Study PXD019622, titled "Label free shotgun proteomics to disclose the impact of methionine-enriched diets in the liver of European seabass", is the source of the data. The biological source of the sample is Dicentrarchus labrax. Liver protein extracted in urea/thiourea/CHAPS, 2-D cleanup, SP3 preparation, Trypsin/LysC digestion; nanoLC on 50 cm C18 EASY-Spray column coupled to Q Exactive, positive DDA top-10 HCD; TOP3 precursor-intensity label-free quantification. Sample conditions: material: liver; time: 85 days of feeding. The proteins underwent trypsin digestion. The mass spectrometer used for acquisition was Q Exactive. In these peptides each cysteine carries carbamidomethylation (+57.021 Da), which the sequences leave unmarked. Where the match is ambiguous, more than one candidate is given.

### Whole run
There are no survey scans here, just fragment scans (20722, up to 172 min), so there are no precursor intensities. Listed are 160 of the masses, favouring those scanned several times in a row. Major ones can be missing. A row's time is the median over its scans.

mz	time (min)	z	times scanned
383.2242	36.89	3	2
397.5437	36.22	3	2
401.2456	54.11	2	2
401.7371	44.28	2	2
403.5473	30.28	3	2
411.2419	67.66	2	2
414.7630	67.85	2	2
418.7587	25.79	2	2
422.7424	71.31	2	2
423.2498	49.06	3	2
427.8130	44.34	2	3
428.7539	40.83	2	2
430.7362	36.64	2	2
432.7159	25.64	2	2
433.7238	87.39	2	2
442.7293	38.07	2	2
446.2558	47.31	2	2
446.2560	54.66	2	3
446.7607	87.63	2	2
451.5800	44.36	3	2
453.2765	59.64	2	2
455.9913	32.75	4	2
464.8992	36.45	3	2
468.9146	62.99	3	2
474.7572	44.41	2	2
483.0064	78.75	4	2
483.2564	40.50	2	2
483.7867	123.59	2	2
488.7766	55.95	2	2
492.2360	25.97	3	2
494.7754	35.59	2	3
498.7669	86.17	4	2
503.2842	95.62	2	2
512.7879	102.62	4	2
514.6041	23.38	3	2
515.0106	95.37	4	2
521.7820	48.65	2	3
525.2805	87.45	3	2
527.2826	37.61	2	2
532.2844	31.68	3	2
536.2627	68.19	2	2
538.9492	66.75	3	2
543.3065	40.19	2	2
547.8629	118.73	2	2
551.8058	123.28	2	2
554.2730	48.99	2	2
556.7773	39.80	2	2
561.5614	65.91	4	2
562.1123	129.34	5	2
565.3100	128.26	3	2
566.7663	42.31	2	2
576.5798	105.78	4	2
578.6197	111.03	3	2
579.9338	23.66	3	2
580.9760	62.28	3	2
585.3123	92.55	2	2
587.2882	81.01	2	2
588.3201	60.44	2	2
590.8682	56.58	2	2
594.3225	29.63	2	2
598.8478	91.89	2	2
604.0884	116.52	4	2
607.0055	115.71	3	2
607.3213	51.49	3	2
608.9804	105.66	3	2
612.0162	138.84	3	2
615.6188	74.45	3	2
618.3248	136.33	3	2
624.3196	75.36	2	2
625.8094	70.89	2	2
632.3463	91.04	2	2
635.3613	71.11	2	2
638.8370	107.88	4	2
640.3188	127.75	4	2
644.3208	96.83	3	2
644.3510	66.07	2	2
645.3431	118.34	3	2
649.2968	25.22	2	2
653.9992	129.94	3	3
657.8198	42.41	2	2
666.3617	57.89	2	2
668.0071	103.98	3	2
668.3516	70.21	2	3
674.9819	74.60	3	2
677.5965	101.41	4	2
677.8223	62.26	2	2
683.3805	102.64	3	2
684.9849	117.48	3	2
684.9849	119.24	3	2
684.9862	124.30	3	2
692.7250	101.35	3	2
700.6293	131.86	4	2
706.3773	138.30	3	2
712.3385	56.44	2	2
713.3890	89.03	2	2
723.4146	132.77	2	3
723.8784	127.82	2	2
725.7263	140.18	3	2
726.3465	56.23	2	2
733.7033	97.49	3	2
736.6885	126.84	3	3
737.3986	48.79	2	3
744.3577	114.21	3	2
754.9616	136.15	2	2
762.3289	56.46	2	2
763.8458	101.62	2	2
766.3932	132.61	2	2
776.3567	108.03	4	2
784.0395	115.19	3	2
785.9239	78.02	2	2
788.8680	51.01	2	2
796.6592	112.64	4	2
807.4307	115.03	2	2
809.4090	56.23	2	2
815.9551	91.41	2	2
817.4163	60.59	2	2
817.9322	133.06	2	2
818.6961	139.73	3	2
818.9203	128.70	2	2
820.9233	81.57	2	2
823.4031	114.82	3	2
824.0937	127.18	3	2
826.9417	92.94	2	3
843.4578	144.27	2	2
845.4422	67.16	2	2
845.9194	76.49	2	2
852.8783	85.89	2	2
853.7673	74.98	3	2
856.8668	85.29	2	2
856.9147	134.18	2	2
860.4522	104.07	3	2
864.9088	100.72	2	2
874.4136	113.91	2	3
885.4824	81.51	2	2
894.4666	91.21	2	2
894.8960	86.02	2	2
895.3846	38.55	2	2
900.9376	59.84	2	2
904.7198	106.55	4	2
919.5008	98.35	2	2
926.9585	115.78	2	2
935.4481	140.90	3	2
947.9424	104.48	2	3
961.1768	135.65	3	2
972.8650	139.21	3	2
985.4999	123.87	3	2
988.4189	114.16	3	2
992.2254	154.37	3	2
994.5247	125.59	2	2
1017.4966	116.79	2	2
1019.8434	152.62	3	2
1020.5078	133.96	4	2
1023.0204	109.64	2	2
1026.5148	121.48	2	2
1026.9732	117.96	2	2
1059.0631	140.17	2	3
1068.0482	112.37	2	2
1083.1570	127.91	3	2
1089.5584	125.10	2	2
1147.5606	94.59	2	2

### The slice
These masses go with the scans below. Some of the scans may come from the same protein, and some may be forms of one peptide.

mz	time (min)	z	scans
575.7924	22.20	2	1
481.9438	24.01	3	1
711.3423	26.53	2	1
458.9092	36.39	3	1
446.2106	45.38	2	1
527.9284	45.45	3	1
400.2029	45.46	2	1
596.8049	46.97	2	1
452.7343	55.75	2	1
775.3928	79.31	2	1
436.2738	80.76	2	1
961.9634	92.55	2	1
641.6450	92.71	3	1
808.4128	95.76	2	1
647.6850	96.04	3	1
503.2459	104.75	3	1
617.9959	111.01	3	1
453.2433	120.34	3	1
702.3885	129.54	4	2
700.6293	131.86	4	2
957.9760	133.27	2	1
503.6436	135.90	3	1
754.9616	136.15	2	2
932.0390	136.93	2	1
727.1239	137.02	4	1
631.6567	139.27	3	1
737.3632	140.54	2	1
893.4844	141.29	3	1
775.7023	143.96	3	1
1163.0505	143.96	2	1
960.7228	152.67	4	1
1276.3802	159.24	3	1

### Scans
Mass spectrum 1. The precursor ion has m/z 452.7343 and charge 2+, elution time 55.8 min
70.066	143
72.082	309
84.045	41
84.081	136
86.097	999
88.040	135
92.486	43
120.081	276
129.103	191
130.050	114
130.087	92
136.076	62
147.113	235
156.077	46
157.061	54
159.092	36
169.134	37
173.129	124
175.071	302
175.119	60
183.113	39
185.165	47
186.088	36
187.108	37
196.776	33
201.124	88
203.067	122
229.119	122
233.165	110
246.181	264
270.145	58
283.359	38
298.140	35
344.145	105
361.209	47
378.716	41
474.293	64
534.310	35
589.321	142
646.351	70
Fragment matches:
immonium V: 72.082
immonium K-NH3: 84.081
immonium L/I: 86.097
a1: 88.040
y1-H2O: 129.103
y1-NH3: 130.087
y1: 147.113
internal SL-CO: 173.129
a2: 175.071
internal SL-H2O: 183.113
internal SL: 201.124
b2: 203.067
internal LD: 229.119
y2: 246.181
b3-H2O: 298.140
internal DID: 344.145
y3: 361.209
y4: 474.293
y5: 589.321
Assignment: DSLDIDVK
Reliability: near certain
Protein: Endophilin-A2 (sh3gl1b, A0A8C4GNM9)

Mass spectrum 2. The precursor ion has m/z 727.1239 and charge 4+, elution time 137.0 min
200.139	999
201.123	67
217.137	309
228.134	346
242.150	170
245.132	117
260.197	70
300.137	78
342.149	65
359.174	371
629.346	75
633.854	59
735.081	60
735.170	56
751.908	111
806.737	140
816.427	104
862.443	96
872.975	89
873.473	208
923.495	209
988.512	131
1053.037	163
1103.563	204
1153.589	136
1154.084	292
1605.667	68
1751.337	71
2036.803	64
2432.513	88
Fragment matches:
a2: 200.139
internal SL: 201.123
internal LM-CO: 217.137
b2: 228.134
internal LQ: 242.150
internal LM: 245.132
b3-NH3: 342.149
b3: 359.174
y13²⁺: 751.908
y14²⁺: 816.427
y15²⁺: 872.975
y16²⁺: 923.495
y20²⁺: 1153.589
y20²⁺ isotope: 1154.084
Assignment: NLMLQTTEETIEKEFNSLRPGAVER
Reliability: very likely
Protein: APOBEC1 complementation factor (a1cf, A0A8P4FYY2)

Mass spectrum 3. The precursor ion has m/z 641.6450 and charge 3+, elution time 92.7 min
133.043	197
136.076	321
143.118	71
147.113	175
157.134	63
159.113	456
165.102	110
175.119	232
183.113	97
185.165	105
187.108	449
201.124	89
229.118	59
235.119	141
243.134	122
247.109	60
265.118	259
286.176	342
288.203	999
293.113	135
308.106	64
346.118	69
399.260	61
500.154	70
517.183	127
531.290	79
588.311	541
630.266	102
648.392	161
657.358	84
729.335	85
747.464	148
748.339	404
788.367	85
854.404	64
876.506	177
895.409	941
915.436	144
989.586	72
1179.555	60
Fragment matches:
immonium C(cam): 133.043
a2: 159.113
y1: 175.119
b2: 187.108
internal DI-CO: 201.124
internal DI: 229.118
b3: 286.176
y2: 288.203
internal FC: 308.106
internal CGQ: 346.118
b4: 399.260
y5: 531.290
y6: 588.311
y7: 748.339
y8: 895.409
b9: 915.436
y11: 1179.555
Assignment: SVVICGQNGIFCGGADIR
Reliability: near certain
Protein: Peroxisomal bifunctional enzyme (ehhadh, A0A8C4NT06)

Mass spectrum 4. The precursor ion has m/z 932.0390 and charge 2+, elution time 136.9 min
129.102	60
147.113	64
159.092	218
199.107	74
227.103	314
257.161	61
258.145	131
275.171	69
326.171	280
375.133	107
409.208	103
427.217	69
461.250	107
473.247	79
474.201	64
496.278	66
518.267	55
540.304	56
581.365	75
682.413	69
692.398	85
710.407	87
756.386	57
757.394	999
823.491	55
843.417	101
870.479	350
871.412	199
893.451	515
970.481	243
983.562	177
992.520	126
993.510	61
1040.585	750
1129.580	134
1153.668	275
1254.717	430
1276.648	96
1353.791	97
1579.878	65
Fragment matches:
internal PE-CO: 199.107
internal PE: 227.103
internal PEV: 326.171
internal PEVT: 427.217
y4: 461.250
y5: 518.267
internal PEVTL: 540.304
a7: 682.413
b7-H2O: 692.398
b7: 710.407
y8: 757.394
b8: 823.491
y9: 870.479
y10: 983.562
y11: 1040.585
y12: 1153.668
y13: 1254.717
y14: 1353.791
y16: 1579.878
Assignment: LGLPEVTLGLLPAAGGTQR
Reliability: near certain
Protein: Peroxisomal bifunctional enzyme (ehhadh, A0A8C4NT06)
Apparently also in the isolation window: VDMGALFHVPTSFWQK [z=2] - y1 147.113, y2 275.171, b5 474.201, b8 871.412, y7 893.451, b9 970.481, y8 992.520, y9 1129.580, y10 1276.648

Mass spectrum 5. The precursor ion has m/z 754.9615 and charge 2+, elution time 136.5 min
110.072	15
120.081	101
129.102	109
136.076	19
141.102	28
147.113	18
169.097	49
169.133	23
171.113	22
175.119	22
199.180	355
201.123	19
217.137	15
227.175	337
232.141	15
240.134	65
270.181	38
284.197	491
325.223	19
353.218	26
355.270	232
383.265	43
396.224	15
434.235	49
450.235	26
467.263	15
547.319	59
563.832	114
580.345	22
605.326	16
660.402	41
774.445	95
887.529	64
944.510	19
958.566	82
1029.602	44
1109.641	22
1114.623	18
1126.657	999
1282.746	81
Fragment matches:
internal PA-CO: 141.102
internal PA: 169.097
internal IG: 171.113
y1: 175.119
a2: 199.180
b2: 227.175
y2: 232.141
internal PAA: 240.134
internal IGV: 270.181
b3: 284.197
internal PAAL: 353.218
a4: 355.270
b4: 383.265
y4: 434.235
internal PAALN: 467.263
y5: 547.319
y11²⁺: 563.832
internal PAALNL: 580.345
y6: 660.402
y7: 774.445
y8: 887.529
y9: 958.566
y10: 1029.602
y11: 1126.657
y13: 1282.746
Assignment: LIGVPAALNLITTGR
Reliability: near certain
Protein: Peroxisomal bifunctional enzyme (ehhadh, A0A8C4NT06)

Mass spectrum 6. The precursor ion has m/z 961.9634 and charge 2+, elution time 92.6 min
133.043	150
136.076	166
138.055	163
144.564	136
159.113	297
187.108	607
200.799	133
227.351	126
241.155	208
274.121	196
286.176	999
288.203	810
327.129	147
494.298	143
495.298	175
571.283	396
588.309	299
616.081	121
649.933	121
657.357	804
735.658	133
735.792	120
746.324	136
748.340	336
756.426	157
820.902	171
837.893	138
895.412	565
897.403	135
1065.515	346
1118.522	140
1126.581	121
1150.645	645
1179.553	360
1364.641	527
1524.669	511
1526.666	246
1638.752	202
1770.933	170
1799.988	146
Same neutral mass as scan 3, in a different charge state and at about the same time. The peaks in common include scan 3's b2, b3, y2, y6, y7, y8 and y11.
Fragment matches:
immonium C(cam): 133.043
a2: 159.113
b2: 187.108
internal IC: 274.121
b3: 286.176
y2: 288.203
y6-NH3: 571.283
y6: 588.309
y7: 748.340
y8: 895.412
y10: 1065.515
y11: 1179.553
y13: 1364.641
y14: 1524.669
Assignment: SVVICGQNGIFCGGADIR
Reliability: near certain
Protein: Peroxisomal bifunctional enzyme (ehhadh, A0A8C4NT06)

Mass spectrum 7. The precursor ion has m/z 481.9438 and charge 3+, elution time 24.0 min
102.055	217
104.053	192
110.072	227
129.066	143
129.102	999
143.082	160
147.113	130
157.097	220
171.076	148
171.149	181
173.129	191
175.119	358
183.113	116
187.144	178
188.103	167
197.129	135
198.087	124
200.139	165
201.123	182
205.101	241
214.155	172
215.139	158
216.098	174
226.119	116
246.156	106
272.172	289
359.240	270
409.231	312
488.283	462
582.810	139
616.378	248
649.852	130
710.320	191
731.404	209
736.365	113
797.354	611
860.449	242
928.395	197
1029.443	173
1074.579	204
Fragment matches:
immonium E: 102.055
y1: 175.119
y2: 246.156
y3: 359.240
y4: 488.283
y5: 616.378
y11-NH3²⁺: 649.852
y6: 731.404
y7: 860.449
y9: 1074.579
Assignment: KQITIEDKEIAR
Reliability: near certain
Protein: Flotillin (LOC127363465, A0A8P4KI06)
Apparently also in the isolation window: NTVVTMSGEDHPR [z=3] - b2 216.098, y2 272.172, y3 409.231, y6 710.320, y7 797.354, y8 928.395, y9 1029.443

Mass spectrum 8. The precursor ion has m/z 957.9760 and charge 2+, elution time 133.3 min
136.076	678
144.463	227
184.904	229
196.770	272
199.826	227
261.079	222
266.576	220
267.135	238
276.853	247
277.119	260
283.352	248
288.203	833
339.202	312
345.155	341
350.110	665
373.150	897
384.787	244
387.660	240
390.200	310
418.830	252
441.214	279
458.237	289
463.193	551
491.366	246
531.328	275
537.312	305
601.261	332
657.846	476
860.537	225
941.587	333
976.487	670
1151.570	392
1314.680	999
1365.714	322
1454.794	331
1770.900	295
Fragment matches:
y2: 288.203
internal PLQ: 339.202
a3: 345.155
b3: 373.150
y4: 531.328
b5: 601.261
y11²⁺: 657.846
y8: 976.487
y11: 1314.680
Assignment: (-17.03)-QNFIDPLQGLCDKDLR
Reliability: very likely
Protein: Endophilin-A2 (sh3gl1b, A0A8C4GNM9)

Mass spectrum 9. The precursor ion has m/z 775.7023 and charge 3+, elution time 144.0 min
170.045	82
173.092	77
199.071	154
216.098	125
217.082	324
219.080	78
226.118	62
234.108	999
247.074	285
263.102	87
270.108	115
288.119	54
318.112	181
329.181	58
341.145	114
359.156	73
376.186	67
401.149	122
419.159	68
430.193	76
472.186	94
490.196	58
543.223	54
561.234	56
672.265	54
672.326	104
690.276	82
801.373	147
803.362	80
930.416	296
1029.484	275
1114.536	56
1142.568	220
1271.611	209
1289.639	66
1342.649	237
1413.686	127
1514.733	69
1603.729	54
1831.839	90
Fragment matches:
internal AT: 173.092
y2-H2O: 216.098
y2-NH3: 217.082
a2: 219.080
y2: 234.108
b2: 247.074
internal DF: 263.102
internal DAT-H2O: 270.108
internal DAT: 288.119
b3: 318.112
y3-H2O: 329.181
internal DATA: 359.156
internal LDF: 376.186
b4-H2O: 401.149
b4: 419.159
b5-H2O: 472.186
b5: 490.196
b6-H2O: 543.223
b6: 561.234
b7-H2O: 672.265
b7: 690.276
b8: 803.362
b15: 1603.729
b17: 1831.839
Assignment: MDATAAELVEERDTALDFLSQ
Reliability: near certain
Protein: Malate dehydrogenase (LOC127355049, A0A8C4E2L8)

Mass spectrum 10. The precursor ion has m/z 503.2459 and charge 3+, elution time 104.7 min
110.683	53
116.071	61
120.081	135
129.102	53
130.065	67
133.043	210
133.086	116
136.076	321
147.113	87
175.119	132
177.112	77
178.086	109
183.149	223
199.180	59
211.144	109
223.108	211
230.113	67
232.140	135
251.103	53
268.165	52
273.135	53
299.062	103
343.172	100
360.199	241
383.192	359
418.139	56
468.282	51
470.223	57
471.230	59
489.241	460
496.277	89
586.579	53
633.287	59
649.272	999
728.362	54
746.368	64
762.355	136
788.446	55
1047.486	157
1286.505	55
Fragment matches:
immonium C(cam): 133.043
immonium Y: 136.076
y1: 175.119
internal PL-CO: 183.149
internal PL: 211.144
a2: 223.108
y2: 232.140
b2: 251.103
internal PLG: 268.165
y3-NH3: 343.172
y3: 360.199
internal PLGD: 383.192
internal CEQ: 418.139
y4-H2O: 471.230
y4: 489.241
internal PLGDL: 496.277
b6: 633.287
y5: 649.272
b7-H2O: 728.362
b7: 746.368
y6: 762.355
y9: 1047.486
Assignment: YSPLGDLLCEQGR
Reliability: near certain
Protein: Peroxisomal bifunctional enzyme (ehhadh, A0A8C4NT06)

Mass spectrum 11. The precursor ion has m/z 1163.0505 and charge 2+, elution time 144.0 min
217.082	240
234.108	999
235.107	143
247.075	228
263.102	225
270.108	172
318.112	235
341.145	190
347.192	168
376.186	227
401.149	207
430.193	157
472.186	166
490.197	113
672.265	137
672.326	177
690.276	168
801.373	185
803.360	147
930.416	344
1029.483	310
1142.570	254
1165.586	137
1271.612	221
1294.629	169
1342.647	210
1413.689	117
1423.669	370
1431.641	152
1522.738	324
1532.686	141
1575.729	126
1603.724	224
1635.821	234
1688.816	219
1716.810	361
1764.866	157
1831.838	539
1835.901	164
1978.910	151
Same neutral mass as scan 9, at another charge and at about the same time. Recurring here: scan 9's b2, b3, b5, b7, b8, b15, b17 and y2.
Fragment matches:
y2-NH3: 217.082
y2: 234.108
internal DF-CO: 235.107
b2: 247.075
internal DF: 263.102
b3: 318.112
y3: 347.192
internal LDF: 376.186
b4-H2O: 401.149
b5-H2O: 472.186
b5: 490.197
b7-H2O: 672.265
b7: 690.276
b8: 803.360
y10: 1165.586
y11: 1294.629
y12: 1423.669
b13: 1431.641
y13: 1522.738
b14: 1532.686
a15: 1575.729
b15: 1603.724
y14: 1635.821
a16: 1688.816
b16: 1716.810
y15: 1764.866
b17: 1831.838
y16: 1835.901
b18: 1978.910
Assignment: MDATAAELVEERDTALDFLSQ
Reliability: near certain
Protein: Malate dehydrogenase (LOC127355049, A0A8C4E2L8)

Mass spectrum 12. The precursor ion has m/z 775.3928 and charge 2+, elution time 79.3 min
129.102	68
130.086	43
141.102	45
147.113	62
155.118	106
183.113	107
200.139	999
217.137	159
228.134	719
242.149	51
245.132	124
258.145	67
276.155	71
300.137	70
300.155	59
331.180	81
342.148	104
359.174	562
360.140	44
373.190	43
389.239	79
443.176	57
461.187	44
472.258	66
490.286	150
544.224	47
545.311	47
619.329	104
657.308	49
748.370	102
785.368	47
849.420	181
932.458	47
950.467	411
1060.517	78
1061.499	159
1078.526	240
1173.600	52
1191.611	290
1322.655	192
Fragment matches:
y1-H2O: 129.102
y1-NH3: 130.086
y1: 147.113
a2: 200.139
internal LM-CO: 217.137
b2: 228.134
internal LQ: 242.149
internal LM: 245.132
y2-H2O: 258.145
y2: 276.155
a3: 331.180
b3-NH3: 342.148
b3: 359.174
internal TEE: 360.140
internal MLQ: 373.190
y3: 389.239
internal TTEE: 461.187
b4: 472.258
y4: 490.286
y5: 619.329
y6: 748.370
y7: 849.420
y8-H2O: 932.458
y8: 950.467
y9-NH3: 1061.499
y9: 1078.526
y10-H2O: 1173.600
y10: 1191.611
y11: 1322.655
Assignment: NLMLQTTEETIEK
Reliability: near certain
Protein: APOBEC1 complementation factor (a1cf, A0A8P4FYY2)

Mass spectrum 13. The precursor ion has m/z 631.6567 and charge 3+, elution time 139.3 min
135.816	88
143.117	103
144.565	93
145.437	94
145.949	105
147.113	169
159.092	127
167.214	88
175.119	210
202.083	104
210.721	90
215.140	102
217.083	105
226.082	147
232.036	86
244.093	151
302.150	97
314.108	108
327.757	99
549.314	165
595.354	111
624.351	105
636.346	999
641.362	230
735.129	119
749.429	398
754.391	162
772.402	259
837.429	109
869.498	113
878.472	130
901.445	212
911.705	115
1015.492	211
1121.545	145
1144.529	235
Fragment matches:
y1: 175.119
internal SN: 202.083
a2: 215.140
internal EN-H2O: 226.082
internal EN: 244.093
y4: 549.314
y5: 636.346
b5: 641.362
y6: 749.429
b6-H2O: 754.391
b6: 772.402
y7: 878.472
b7: 901.445
b8: 1015.492
b9: 1144.529
Assignment: ELRELMENELSNFLR
Reliability: near certain
Protein: Protein S100 (s100a10a, A0A8P4GI59)

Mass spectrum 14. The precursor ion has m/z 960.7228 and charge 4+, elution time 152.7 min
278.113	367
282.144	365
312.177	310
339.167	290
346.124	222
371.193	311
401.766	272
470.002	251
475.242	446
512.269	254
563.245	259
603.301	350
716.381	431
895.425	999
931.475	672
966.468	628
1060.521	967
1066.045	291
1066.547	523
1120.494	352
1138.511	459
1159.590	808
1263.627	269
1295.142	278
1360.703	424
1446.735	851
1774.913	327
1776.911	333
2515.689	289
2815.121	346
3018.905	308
Fragment matches:
internal YN: 278.113
b3-H2O: 282.144
y2: 312.177
internal ETD: 346.124
internal IEQ: 371.193
y3: 475.242
y4: 603.301
y5: 716.381
y7: 931.475
y8: 1060.521
y18²⁺: 1066.045
y18²⁺ isotope: 1066.547
b10-H2O: 1120.494
b10: 1138.511
y9: 1159.590
y22²⁺: 1295.142
y12: 1446.735
y15: 1774.913
Assignment: EVAETSMYNLLETDIEQVSQLSSLVESQLQYHR
Reliability: very likely
Protein: Endophilin-A2 (sh3gl1b, A0A8C4GNM9)

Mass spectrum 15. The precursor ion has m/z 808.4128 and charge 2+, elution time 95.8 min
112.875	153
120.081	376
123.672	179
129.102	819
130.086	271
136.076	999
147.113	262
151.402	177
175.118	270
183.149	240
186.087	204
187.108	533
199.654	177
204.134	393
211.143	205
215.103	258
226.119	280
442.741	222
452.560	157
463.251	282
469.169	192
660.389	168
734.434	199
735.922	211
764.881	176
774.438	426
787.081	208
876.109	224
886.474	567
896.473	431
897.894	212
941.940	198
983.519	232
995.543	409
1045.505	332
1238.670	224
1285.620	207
Fragment matches:
y1-H2O: 129.102
y1-NH3: 130.086
immonium Y: 136.076
y1: 147.113
a2: 187.108
y2: 204.134
b2: 215.103
y8: 896.473
y9: 995.543
y11: 1238.670
Assignment: DVYDKVEYLSSLGK
Reliability: very likely
Protein: Flotillin (LOC127363465, A0A8P4KI06)

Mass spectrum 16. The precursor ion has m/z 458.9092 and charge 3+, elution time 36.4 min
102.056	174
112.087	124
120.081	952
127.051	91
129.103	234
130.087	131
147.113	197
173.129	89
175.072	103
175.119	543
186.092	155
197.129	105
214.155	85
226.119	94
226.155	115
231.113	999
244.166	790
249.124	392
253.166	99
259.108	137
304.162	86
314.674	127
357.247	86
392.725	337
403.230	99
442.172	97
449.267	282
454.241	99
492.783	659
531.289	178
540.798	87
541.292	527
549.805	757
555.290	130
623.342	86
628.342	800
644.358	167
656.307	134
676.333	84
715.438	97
Fragment matches:
a1: 102.056
immonium R-NH3: 112.087
immonium F: 120.081
y1: 175.119
internal PGA: 226.119
a2: 249.124
b2-H2O: 259.108
y2: 304.162
y6²⁺: 314.674
y7²⁺: 392.725
y3: 403.230
y8²⁺: 449.267
y9²⁺: 492.783
y5: 531.289
y10-H2O²⁺: 540.798
y10-NH3²⁺: 541.292
y10²⁺: 549.805
y11²⁺: 623.342
y6: 628.342
Assignment: EFNSLRPGAVER
Reliability: near certain
Protein: APOBEC1 complementation factor (a1cf, A0A8P4FYY2)

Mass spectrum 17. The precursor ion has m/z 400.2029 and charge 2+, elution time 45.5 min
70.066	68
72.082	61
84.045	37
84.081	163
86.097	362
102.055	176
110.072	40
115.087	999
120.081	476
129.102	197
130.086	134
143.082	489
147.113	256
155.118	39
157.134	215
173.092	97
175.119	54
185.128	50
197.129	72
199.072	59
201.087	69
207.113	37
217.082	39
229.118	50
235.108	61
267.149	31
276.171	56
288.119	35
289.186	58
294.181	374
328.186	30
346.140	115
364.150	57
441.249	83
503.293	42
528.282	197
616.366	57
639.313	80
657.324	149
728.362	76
Fragment matches:
immonium E-H2O: 84.045
immonium K-NH3: 84.081
immonium E: 102.055
a2: 115.087
immonium F: 120.081
y1-H2O: 129.102
y1-NH3: 130.086
b2: 143.082
y1: 147.113
internal AE-CO: 173.092
internal ES-H2O: 199.072
internal AE: 201.087
internal SF-CO: 207.113
internal ES: 217.082
internal SF: 235.108
y2-H2O: 276.171
internal AES: 288.119
y2: 294.181
internal ESF-H2O: 346.140
internal ESF: 364.150
y3: 441.249
y4: 528.282
y5-H2O: 639.313
y5: 657.324
y6: 728.362
Assignment: AAESFFK
Reliability: near certain
Protein: EF-hand domain-containing protein (A0A8P4K3H8)

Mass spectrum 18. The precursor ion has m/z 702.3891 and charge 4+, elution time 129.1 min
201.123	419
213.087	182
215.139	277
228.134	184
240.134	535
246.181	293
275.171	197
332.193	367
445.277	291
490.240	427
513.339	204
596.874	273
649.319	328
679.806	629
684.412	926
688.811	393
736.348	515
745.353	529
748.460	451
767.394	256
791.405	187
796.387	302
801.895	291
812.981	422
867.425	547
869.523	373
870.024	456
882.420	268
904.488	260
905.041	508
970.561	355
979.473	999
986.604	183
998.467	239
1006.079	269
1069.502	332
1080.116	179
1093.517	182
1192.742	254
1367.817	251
Fragment matches:
y2-NH3: 201.123
internal LGG: 228.134
b2-H2O: 240.134
y3: 275.171
y4: 332.193
y5: 445.277
b5: 649.319
y13²⁺: 684.412
y14²⁺: 748.460
b6: 796.387
y15²⁺: 812.981
b7: 867.425
y16²⁺: 869.523
y16²⁺ isotope: 870.024
y17²⁺: 905.041
y18²⁺: 970.561
y10: 986.604
b8: 998.467
y19²⁺: 1006.079
b9: 1069.502
y13: 1367.817
Assignment: KELDYFAMALEKPQRPFLAILGGAK
Reliability: near certain
Protein: Phosphoglycerate kinase (pgk1, A0A8C4IFY6)

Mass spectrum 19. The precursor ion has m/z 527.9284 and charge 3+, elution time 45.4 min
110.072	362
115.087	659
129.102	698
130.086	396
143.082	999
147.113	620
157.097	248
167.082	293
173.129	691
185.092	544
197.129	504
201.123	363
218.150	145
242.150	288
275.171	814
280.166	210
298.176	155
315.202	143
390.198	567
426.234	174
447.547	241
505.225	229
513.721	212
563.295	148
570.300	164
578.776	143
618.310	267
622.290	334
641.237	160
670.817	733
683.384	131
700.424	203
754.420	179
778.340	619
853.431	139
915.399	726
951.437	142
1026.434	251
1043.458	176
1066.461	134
Fragment matches:
immonium H: 110.072
a2: 115.087
y1-H2O: 129.102
y1-NH3: 130.086
b2: 143.082
y1: 147.113
internal PS-CO: 157.097
internal PS-H2O: 167.082
internal PS: 185.092
internal VP: 197.129
y2-NH3: 201.123
y2: 218.150
b3: 242.150
y3: 275.171
internal PSI-H2O: 280.166
internal PSI: 298.176
y4: 390.198
b5: 426.234
y12³⁺: 447.547
y5: 505.225
y9-NH3²⁺: 513.721
internal PSIQH: 563.295
y10²⁺: 578.776
y6: 618.310
y11²⁺: 622.290
y12²⁺: 670.817
y7: 778.340
y8: 915.399
y9-NH3: 1026.434
y9: 1043.458
Assignment: AAVPSIQHCLDN(+0.98)GAK
Reliability: near certain
Protein: Phosphoglycerate kinase (pgk1, A0A8C4IFY6)

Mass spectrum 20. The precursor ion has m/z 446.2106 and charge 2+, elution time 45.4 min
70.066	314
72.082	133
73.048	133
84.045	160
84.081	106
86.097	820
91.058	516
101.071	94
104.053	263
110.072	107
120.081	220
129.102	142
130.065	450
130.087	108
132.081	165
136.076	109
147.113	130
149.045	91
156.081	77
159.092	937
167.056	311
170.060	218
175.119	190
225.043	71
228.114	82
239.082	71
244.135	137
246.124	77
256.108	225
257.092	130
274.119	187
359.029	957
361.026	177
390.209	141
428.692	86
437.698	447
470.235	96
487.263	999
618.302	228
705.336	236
Fragment matches:
immonium P: 70.066
immonium M: 104.053
immonium W: 159.092
y1: 175.119
y5²⁺: 244.135
a2: 246.124
b2-H2O: 256.108
b2: 274.119
y4: 390.209
precursor-NH3²⁺: 437.698
y5-NH3: 470.235
y5: 487.263
y6: 618.302
y7: 705.336
Assignment: WSMPSGAR
Reliability: near certain
Protein: Peroxisomal bifunctional enzyme (ehhadh, A0A8C4NT06)

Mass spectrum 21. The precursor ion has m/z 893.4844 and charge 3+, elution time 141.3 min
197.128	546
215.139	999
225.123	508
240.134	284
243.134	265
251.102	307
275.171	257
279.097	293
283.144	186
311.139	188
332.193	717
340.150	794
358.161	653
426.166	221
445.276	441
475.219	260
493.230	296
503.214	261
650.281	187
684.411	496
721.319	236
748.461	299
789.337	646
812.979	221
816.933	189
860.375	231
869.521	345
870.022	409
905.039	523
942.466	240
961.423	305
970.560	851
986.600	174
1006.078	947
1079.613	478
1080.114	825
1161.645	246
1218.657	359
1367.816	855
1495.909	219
Compared with scan 18, this peptide measures about 128.10 Da lighter. Recurring here: scan 18's y13, y13²⁺, y14²⁺, y15²⁺, y16²⁺, y17²⁺, y18²⁺ and y19²⁺.
Fragment matches:
a2: 215.139
b2-H2O: 225.123
b2: 243.134
internal DY-CO: 251.102
y3: 275.171
internal DY: 279.097
internal YF-CO: 283.144
internal YF: 311.139
y4: 332.193
b3-H2O: 340.150
b3: 358.161
internal DYF: 426.166
y5: 445.276
b4-H2O: 503.214
b5-H2O: 650.281
y13²⁺: 684.411
b6-H2O: 721.319
y14²⁺: 748.461
y15²⁺: 812.979
y16²⁺: 869.521
y16²⁺ isotope: 870.022
y17²⁺: 905.039
y18²⁺: 970.560
y10: 986.600
y19²⁺: 1006.078
y20²⁺: 1079.613
y20²⁺ isotope: 1080.114
y22²⁺: 1218.657
y13: 1367.816
y14: 1495.909
Assignment: ELDYFAMALEKPQRPFLAILGGAK
Reliability: near certain
Protein: Phosphoglycerate kinase (pgk1, A0A8C4IFY6)

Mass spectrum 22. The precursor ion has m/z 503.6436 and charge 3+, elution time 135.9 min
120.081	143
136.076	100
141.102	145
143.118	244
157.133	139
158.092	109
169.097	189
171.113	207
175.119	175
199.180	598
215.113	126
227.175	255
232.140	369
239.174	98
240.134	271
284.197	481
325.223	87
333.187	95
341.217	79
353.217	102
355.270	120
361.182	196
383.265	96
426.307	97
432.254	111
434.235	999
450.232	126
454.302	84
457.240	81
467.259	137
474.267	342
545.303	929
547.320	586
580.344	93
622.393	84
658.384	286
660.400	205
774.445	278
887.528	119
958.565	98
Same neutral mass as scan 5, at another charge. Recurring here: scan 5's y1, y2, y4, y5, y6, y7, y8 and y9.
Fragment matches:
internal PA-CO: 141.102
internal IG-CO: 143.118
y1-NH3: 158.092
internal PA: 169.097
internal IG: 171.113
y1: 175.119
a2: 199.180
y2-NH3: 215.113
b2: 227.175
y2: 232.140
internal PAA: 240.134
b3: 284.197
y3: 333.187
internal LNL: 341.217
internal PAAL: 353.217
a4: 355.270
b4: 383.265
y4: 434.235
internal LNLI: 454.302
internal PAALN: 467.259
y5: 547.320
internal PAALNL: 580.344
b7: 622.393
y6: 660.400
y7: 774.445
y8: 887.528
y9: 958.565
Assignment: LIGVPAALNLITTGR
Reliability: near certain
Protein: Peroxisomal bifunctional enzyme (ehhadh, A0A8C4NT06)

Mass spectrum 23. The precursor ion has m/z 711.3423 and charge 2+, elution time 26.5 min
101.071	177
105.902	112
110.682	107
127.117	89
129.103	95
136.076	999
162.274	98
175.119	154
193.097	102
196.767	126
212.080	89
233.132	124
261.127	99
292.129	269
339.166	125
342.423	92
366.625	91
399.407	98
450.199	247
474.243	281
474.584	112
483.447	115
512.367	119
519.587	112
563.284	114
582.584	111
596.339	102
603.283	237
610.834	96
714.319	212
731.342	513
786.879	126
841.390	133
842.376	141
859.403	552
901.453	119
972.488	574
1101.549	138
Fragment matches:
immonium Q: 101.071
immonium Y: 136.076
y1: 175.119
internal YQ: 292.129
b4: 450.199
y4: 474.243
b5: 563.284
y5: 603.283
y6-NH3: 714.319
y6: 731.342
y7-H2O: 841.390
y7-NH3: 842.376
y7: 859.403
y8: 972.488
Assignment: TGYQLQQENGQR
Reliability: near certain
Protein: APOBEC1 complementation factor (a1cf, A0A8P4FYY2)

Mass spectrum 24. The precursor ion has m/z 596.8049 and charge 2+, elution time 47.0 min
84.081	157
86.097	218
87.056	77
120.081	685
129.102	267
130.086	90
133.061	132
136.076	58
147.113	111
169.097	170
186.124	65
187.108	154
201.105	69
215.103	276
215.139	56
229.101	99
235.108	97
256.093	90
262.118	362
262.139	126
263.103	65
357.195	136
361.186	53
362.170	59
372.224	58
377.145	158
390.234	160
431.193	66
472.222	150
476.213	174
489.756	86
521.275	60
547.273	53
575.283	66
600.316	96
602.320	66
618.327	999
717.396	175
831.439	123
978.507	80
Fragment matches:
immonium K-NH3: 84.081
immonium N: 87.056
immonium F: 120.081
y1-H2O: 129.102
y1-NH3: 130.086
y1: 147.113
a2: 187.108
internal PM-CO: 201.105
b2: 215.103
internal PM: 229.101
internal DF-CO: 235.108
internal FN: 262.118
y2: 262.139
internal DF: 263.103
internal PMK: 357.195
internal FNV: 361.186
b3: 362.170
y3-H2O: 372.224
internal DFN: 377.145
y3: 390.234
internal PMKD: 472.222
b4: 476.213
y8²⁺: 489.756
y4: 521.275
y9²⁺: 547.273
b5: 575.283
y5-H2O: 600.316
y5: 618.327
y6: 717.396
y7: 831.439
y8: 978.507
Assignment: VDFNVPMKDK
Reliability: near certain
Protein: Phosphoglycerate kinase (pgk1, A0A8C4IFY6)

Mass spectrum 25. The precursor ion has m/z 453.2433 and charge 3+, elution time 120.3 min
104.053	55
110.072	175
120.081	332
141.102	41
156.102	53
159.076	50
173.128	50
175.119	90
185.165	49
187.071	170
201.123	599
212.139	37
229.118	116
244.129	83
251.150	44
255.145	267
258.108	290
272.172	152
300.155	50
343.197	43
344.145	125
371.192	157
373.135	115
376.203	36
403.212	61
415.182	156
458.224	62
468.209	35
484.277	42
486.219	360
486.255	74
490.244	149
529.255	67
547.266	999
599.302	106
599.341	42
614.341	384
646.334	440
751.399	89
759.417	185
Fragment matches:
immonium M: 104.053
internal DA-CO: 159.076
y1: 175.119
internal DA: 187.071
a2: 201.123
b2: 229.118
internal VGS: 244.129
y2-NH3: 255.145
internal DAA: 258.108
y2: 272.172
internal IDA: 300.155
b3: 344.145
internal IDAA: 371.192
y3: 403.212
b4: 415.182
a5: 458.224
b5-H2O: 468.209
b5: 486.219
y4: 490.244
y5-H2O: 529.255
y5: 547.266
b6: 599.302
y6: 646.334
y7: 759.417
Assignment: DIDAAILVGSMPR
Reliability: likely
Lower-ranked matches: DLDAAILVGSMPR (long shot)
Protein: Malate dehydrogenase (LOC127355049, A0A8C4E2L8)

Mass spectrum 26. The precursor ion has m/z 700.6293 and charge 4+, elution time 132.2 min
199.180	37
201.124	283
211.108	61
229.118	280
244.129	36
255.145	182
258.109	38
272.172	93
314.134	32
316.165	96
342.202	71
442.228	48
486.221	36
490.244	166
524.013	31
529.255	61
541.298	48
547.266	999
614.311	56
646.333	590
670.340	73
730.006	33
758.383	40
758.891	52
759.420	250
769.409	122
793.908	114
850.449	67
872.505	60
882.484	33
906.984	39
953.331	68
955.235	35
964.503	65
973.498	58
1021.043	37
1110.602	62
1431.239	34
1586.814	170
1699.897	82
Fragment matches:
a2: 201.124
b2-H2O: 211.108
b2: 229.118
internal DK: 244.129
y2-NH3: 255.145
internal DAA: 258.109
y2: 272.172
internal PTD: 314.134
b3: 342.202
internal PTDK: 442.228
y4: 490.244
y5-H2O: 529.255
internal PTDKV: 541.298
y5: 547.266
y6: 646.333
internal PTDKVE: 670.340
y7: 759.420
y8: 872.505
b8: 882.484
b18²⁺: 964.503
b19²⁺: 1021.043
b10: 1110.602
Assignment: EVIPTDKVEVGFKDIDAAILVGSMPR
Reliability: very likely
Protein: Malate dehydrogenase (LOC127355049, A0A8C4E2L8)

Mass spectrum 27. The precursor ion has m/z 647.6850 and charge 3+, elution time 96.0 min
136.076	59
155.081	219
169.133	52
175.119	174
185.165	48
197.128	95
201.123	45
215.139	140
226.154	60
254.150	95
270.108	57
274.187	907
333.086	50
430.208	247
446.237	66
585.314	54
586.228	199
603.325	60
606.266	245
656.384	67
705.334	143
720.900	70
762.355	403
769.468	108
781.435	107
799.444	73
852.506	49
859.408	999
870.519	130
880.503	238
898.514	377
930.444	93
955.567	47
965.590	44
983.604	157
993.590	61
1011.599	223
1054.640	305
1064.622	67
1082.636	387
Fragment matches: no ion series assigned
Assignment: none found

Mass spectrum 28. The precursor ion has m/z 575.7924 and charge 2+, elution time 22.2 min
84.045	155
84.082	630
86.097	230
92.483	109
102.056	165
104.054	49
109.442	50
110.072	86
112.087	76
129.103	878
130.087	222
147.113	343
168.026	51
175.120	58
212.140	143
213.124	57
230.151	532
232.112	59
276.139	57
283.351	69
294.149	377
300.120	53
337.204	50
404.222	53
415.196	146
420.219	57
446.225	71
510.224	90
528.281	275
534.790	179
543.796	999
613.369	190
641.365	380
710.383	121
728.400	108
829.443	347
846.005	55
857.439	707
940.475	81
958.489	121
Fragment matches:
immonium E-H2O: 84.045
immonium K-NH3: 84.082
immonium L/I: 86.097
immonium E: 102.056
immonium M: 104.054
immonium R-NH3: 112.087
y1-H2O: 129.103
y1-NH3: 130.087
y1: 147.113
y2-CH4SO: 230.151
y2-H2O: 276.139
y2: 294.149
b3: 415.196
b7-H2O²⁺: 420.219
y4-CH4SO: 446.225
y4: 510.224
b4: 528.281
precursor-CH4SO²⁺: 543.796
a5: 613.369
b5: 641.365
b6-H2O: 710.383
b6: 728.400
a7: 829.443
b7: 857.439
b8-CH4SO: 940.475
Assignment: REEILSEM(+15.99)K
Reliability: near certain
Protein: APOBEC1 complementation factor (a1cf, A0A8P4FYY2)

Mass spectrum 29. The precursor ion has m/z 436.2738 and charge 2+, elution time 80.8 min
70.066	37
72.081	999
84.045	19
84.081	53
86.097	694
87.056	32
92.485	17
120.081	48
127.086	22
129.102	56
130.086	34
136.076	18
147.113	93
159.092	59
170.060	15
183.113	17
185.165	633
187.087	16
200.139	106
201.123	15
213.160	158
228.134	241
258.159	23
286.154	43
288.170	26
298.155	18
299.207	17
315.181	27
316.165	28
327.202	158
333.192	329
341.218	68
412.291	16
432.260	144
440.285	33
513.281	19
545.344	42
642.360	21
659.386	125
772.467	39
Fragment matches:
immonium V: 72.081
immonium K-NH3: 84.081
immonium L/I: 86.097
immonium N: 87.056
y1-H2O: 129.102
y1-NH3: 130.086
y1: 147.113
immonium W: 159.092
a2: 185.165
internal LN-CO: 200.139
b2: 213.160
internal LN: 228.134
internal VW-CO: 258.159
internal VW: 286.154
a3: 299.207
y2-H2O: 315.181
y2-NH3: 316.165
b3: 327.202
y2: 333.192
internal LNI: 341.218
a4: 412.291
y3: 432.260
b4: 440.285
internal NIVW: 513.281
y4: 545.344
y5-NH3: 642.360
y5: 659.386
y6: 772.467
Assignment: VLNIVWK
Reliability: near certain
Protein: Uncharacterized protein (slc25a1b, A0A8P4GNK8)

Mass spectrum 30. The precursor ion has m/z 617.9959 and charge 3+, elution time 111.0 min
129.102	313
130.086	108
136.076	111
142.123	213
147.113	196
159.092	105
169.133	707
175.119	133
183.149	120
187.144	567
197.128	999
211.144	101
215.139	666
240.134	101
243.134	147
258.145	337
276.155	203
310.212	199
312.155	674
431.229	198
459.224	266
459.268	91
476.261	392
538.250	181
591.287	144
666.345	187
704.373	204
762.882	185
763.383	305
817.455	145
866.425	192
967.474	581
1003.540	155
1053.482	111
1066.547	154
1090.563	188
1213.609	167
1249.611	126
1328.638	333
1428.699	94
Fragment matches:
y1-H2O: 129.102
y1-NH3: 130.086
y1: 147.113
internal LP-CO: 183.149
a2: 187.144
b2-H2O: 197.128
internal LP: 211.144
b2: 215.139
y2-H2O: 258.145
y2: 276.155
b3-H2O: 310.212
internal PVD: 312.155
internal PVDF: 459.224
y4: 538.250
y5: 666.345
y13²⁺: 762.882
y13²⁺ isotope: 763.383
y7: 866.425
y8: 967.474
y9: 1066.547
y10: 1213.609
y11: 1328.638
Assignment: ITLPVDFVTAEKFDEK
Reliability: near certain
Protein: Phosphoglycerate kinase (pgk1, A0A8C4IFY6)

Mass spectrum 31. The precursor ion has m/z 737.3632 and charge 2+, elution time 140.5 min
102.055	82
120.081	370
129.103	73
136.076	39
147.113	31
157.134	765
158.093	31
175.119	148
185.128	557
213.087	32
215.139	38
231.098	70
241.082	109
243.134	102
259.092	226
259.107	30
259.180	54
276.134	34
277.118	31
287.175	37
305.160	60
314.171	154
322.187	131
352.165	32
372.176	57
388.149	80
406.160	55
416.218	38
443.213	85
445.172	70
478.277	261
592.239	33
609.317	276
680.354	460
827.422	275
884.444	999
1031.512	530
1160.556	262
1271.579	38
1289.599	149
Fragment matches:
immonium E: 102.055
immonium F: 120.081
a2: 157.134
y1-NH3: 158.093
y1: 175.119
b2: 185.128
internal LE-CO: 215.139
internal EE-CO: 231.098
internal EE-H2O: 241.082
internal LE: 243.134
internal EE: 259.092
internal EF-H2O: 259.107
internal GFA: 276.134
internal EF: 277.118
y2-NH3: 305.160
b3: 314.171
y2: 322.187
internal FGF: 352.165
internal LEE: 372.176
internal EEF-H2O: 388.149
internal EEF: 406.160
b4: 443.213
y4: 478.277
y5: 609.317
y6: 680.354
y7: 827.422
y8: 884.444
y9: 1031.512
y10: 1160.556
y11-H2O: 1271.579
y11: 1289.599
Assignment: ALEEFGFAMGVFR
Reliability: near certain
Protein: Peroxisomal bifunctional enzyme (ehhadh, A0A8C4NT06)

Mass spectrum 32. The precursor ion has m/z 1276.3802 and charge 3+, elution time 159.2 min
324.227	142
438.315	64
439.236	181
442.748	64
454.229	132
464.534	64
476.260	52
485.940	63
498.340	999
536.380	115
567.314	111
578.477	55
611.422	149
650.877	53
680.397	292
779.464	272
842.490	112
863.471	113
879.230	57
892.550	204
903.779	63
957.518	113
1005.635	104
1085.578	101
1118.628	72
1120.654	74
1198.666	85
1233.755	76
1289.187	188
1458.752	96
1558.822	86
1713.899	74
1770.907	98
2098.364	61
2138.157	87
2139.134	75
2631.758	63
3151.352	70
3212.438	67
Fragment matches:
internal PII: 324.227
b4: 454.229
y4: 498.340
internal PIILV: 536.380
b5: 567.314
y5: 611.422
b6: 680.397
b7: 779.464
y7: 842.490
b8: 892.550
y8: 957.518
b9: 1005.635
y9: 1085.578
b10: 1120.654
y10: 1198.666
b11: 1233.755
y12: 1458.752
y15: 1713.899
Assignment: DQPIILVLLDIPPM(+15.99)LPVLDGVVMELQDCALPLLR picked at isotope +2
Reliability: likely
Lower-ranked matches: DQPIILVLLDIP(+15.99)PMLPVLDGVVMELQDCALPLLR picked at isotope +2 (long shot); DQPIILVLLDIPP(+15.99)MLPVLDGVVMELQDCALPLLR picked at isotope +2 (long shot)
Protein: Malate dehydrogenase (LOC127355049, A0A8C4E2L8)

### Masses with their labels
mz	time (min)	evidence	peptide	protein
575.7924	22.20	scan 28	REEILSEM(+15.99)K	a1cf
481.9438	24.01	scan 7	KQITIEDKEIAR	Flotillin (A0A8P4KI06)
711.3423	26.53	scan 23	TGYQLQQENGQR	a1cf
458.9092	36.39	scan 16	EFNSLRPGAVER	a1cf
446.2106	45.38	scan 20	WSMPSGAR	ehhadh
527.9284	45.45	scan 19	AAVPSIQHCLDN(+0.98)GAK	pgk1
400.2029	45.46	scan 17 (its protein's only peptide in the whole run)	AAESFFK	EF-hand domain-containing protein (A0A8P4K3H8) (rests on one peptide)
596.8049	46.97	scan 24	VDFNVPMKDK	pgk1
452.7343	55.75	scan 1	DSLDIDVK	sh3gl1b
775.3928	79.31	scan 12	NLMLQTTEETIEK	a1cf
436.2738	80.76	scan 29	VLNIVWK	slc25a1b
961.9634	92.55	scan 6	SVVICGQNGIFCGGADIR	ehhadh
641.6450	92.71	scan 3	SVVICGQNGIFCGGADIR	ehhadh
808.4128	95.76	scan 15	DVYDKVEYLSSLGK	Flotillin (A0A8P4KI06)
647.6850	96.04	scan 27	unassigned	-
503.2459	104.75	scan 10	YSPLGDLLCEQGR	ehhadh
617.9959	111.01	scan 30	ITLPVDFVTAEKFDEK	pgk1
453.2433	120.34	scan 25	DIDAAILVGSMPR (I or L uncertain)	Malate dehydrogenase (A0A8C4E2L8)
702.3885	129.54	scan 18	KELDYFAMALEKPQRPFLAILGGAK	pgk1
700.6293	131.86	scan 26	EVIPTDKVEVGFKDIDAAILVGSMPR	Malate dehydrogenase (A0A8C4E2L8)
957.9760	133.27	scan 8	(-17.03)-QNFIDPLQGLCDKDLR	sh3gl1b
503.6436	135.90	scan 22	LIGVPAALNLITTGR	ehhadh
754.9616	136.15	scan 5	LIGVPAALNLITTGR	ehhadh
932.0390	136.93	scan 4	LGLPEVTLGLLPAAGGTQR	ehhadh
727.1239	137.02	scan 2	NLMLQTTEETIEKEFNSLRPGAVER	a1cf
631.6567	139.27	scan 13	ELRELMENELSNFLR	s100a10a
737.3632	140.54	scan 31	ALEEFGFAMGVFR	ehhadh
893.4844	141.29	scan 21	ELDYFAMALEKPQRPFLAILGGAK	pgk1
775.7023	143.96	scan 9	MDATAAELVEERDTALDFLSQ	Malate dehydrogenase (A0A8C4E2L8)
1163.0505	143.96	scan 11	MDATAAELVEERDTALDFLSQ	Malate dehydrogenase (A0A8C4E2L8)
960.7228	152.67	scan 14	EVAETSMYNLLETDIEQVSQLSSLVESQLQYHR	sh3gl1b
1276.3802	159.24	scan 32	DQPIILVLLDIPPM(+15.99)LPVLDGVVMELQDCALPLLR picked at isotope +2 (site uncertain)	Malate dehydrogenase (A0A8C4E2L8)

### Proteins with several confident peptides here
- Scans 1, 8 and 14: 3 peptides of Endophilin-A2 (sh3gl1b, A0A8C4GNM9). These scans cover residues 132-155 and 198-230 of its 370 residues.
- Scans 2, 12, 16, 23 and 28: 5 peptides of APOBEC1 complementation factor (a1cf, A0A8P4FYY2). These scans cover residues 28-39, 150-158 and 238-262 of its 565 residues.
- Scans 3, 4, 5, 6, 10, 20, 22 and 31: 6 peptides of Peroxisomal bifunctional enzyme (ehhadh, A0A8C4NT06). These scans cover residues 47-64, 119-137, 141-155, 280-287, 504-516 and 554-566 of its 719 residues.
- Scans 7 and 15: 2 peptides of Flotillin (LOC127363465, A0A8P4KI06). These scans cover residues 201-214 and 311-322 of its 475 residues.
- Scans 9, 11, 25, 26 and 32: 4 peptides of Malate dehydrogenase (LOC127355049, A0A8C4E2L8). These scans cover residues 51-110 and 331-351 of its 351 residues.
- Scans 18, 19, 21, 24 and 30: 5 peptides of Phosphoglycerate kinase (pgk1, A0A8C4IFY6). These scans cover residues 23-32, 42-56, 193-217 and 281-296 of its 418 residues.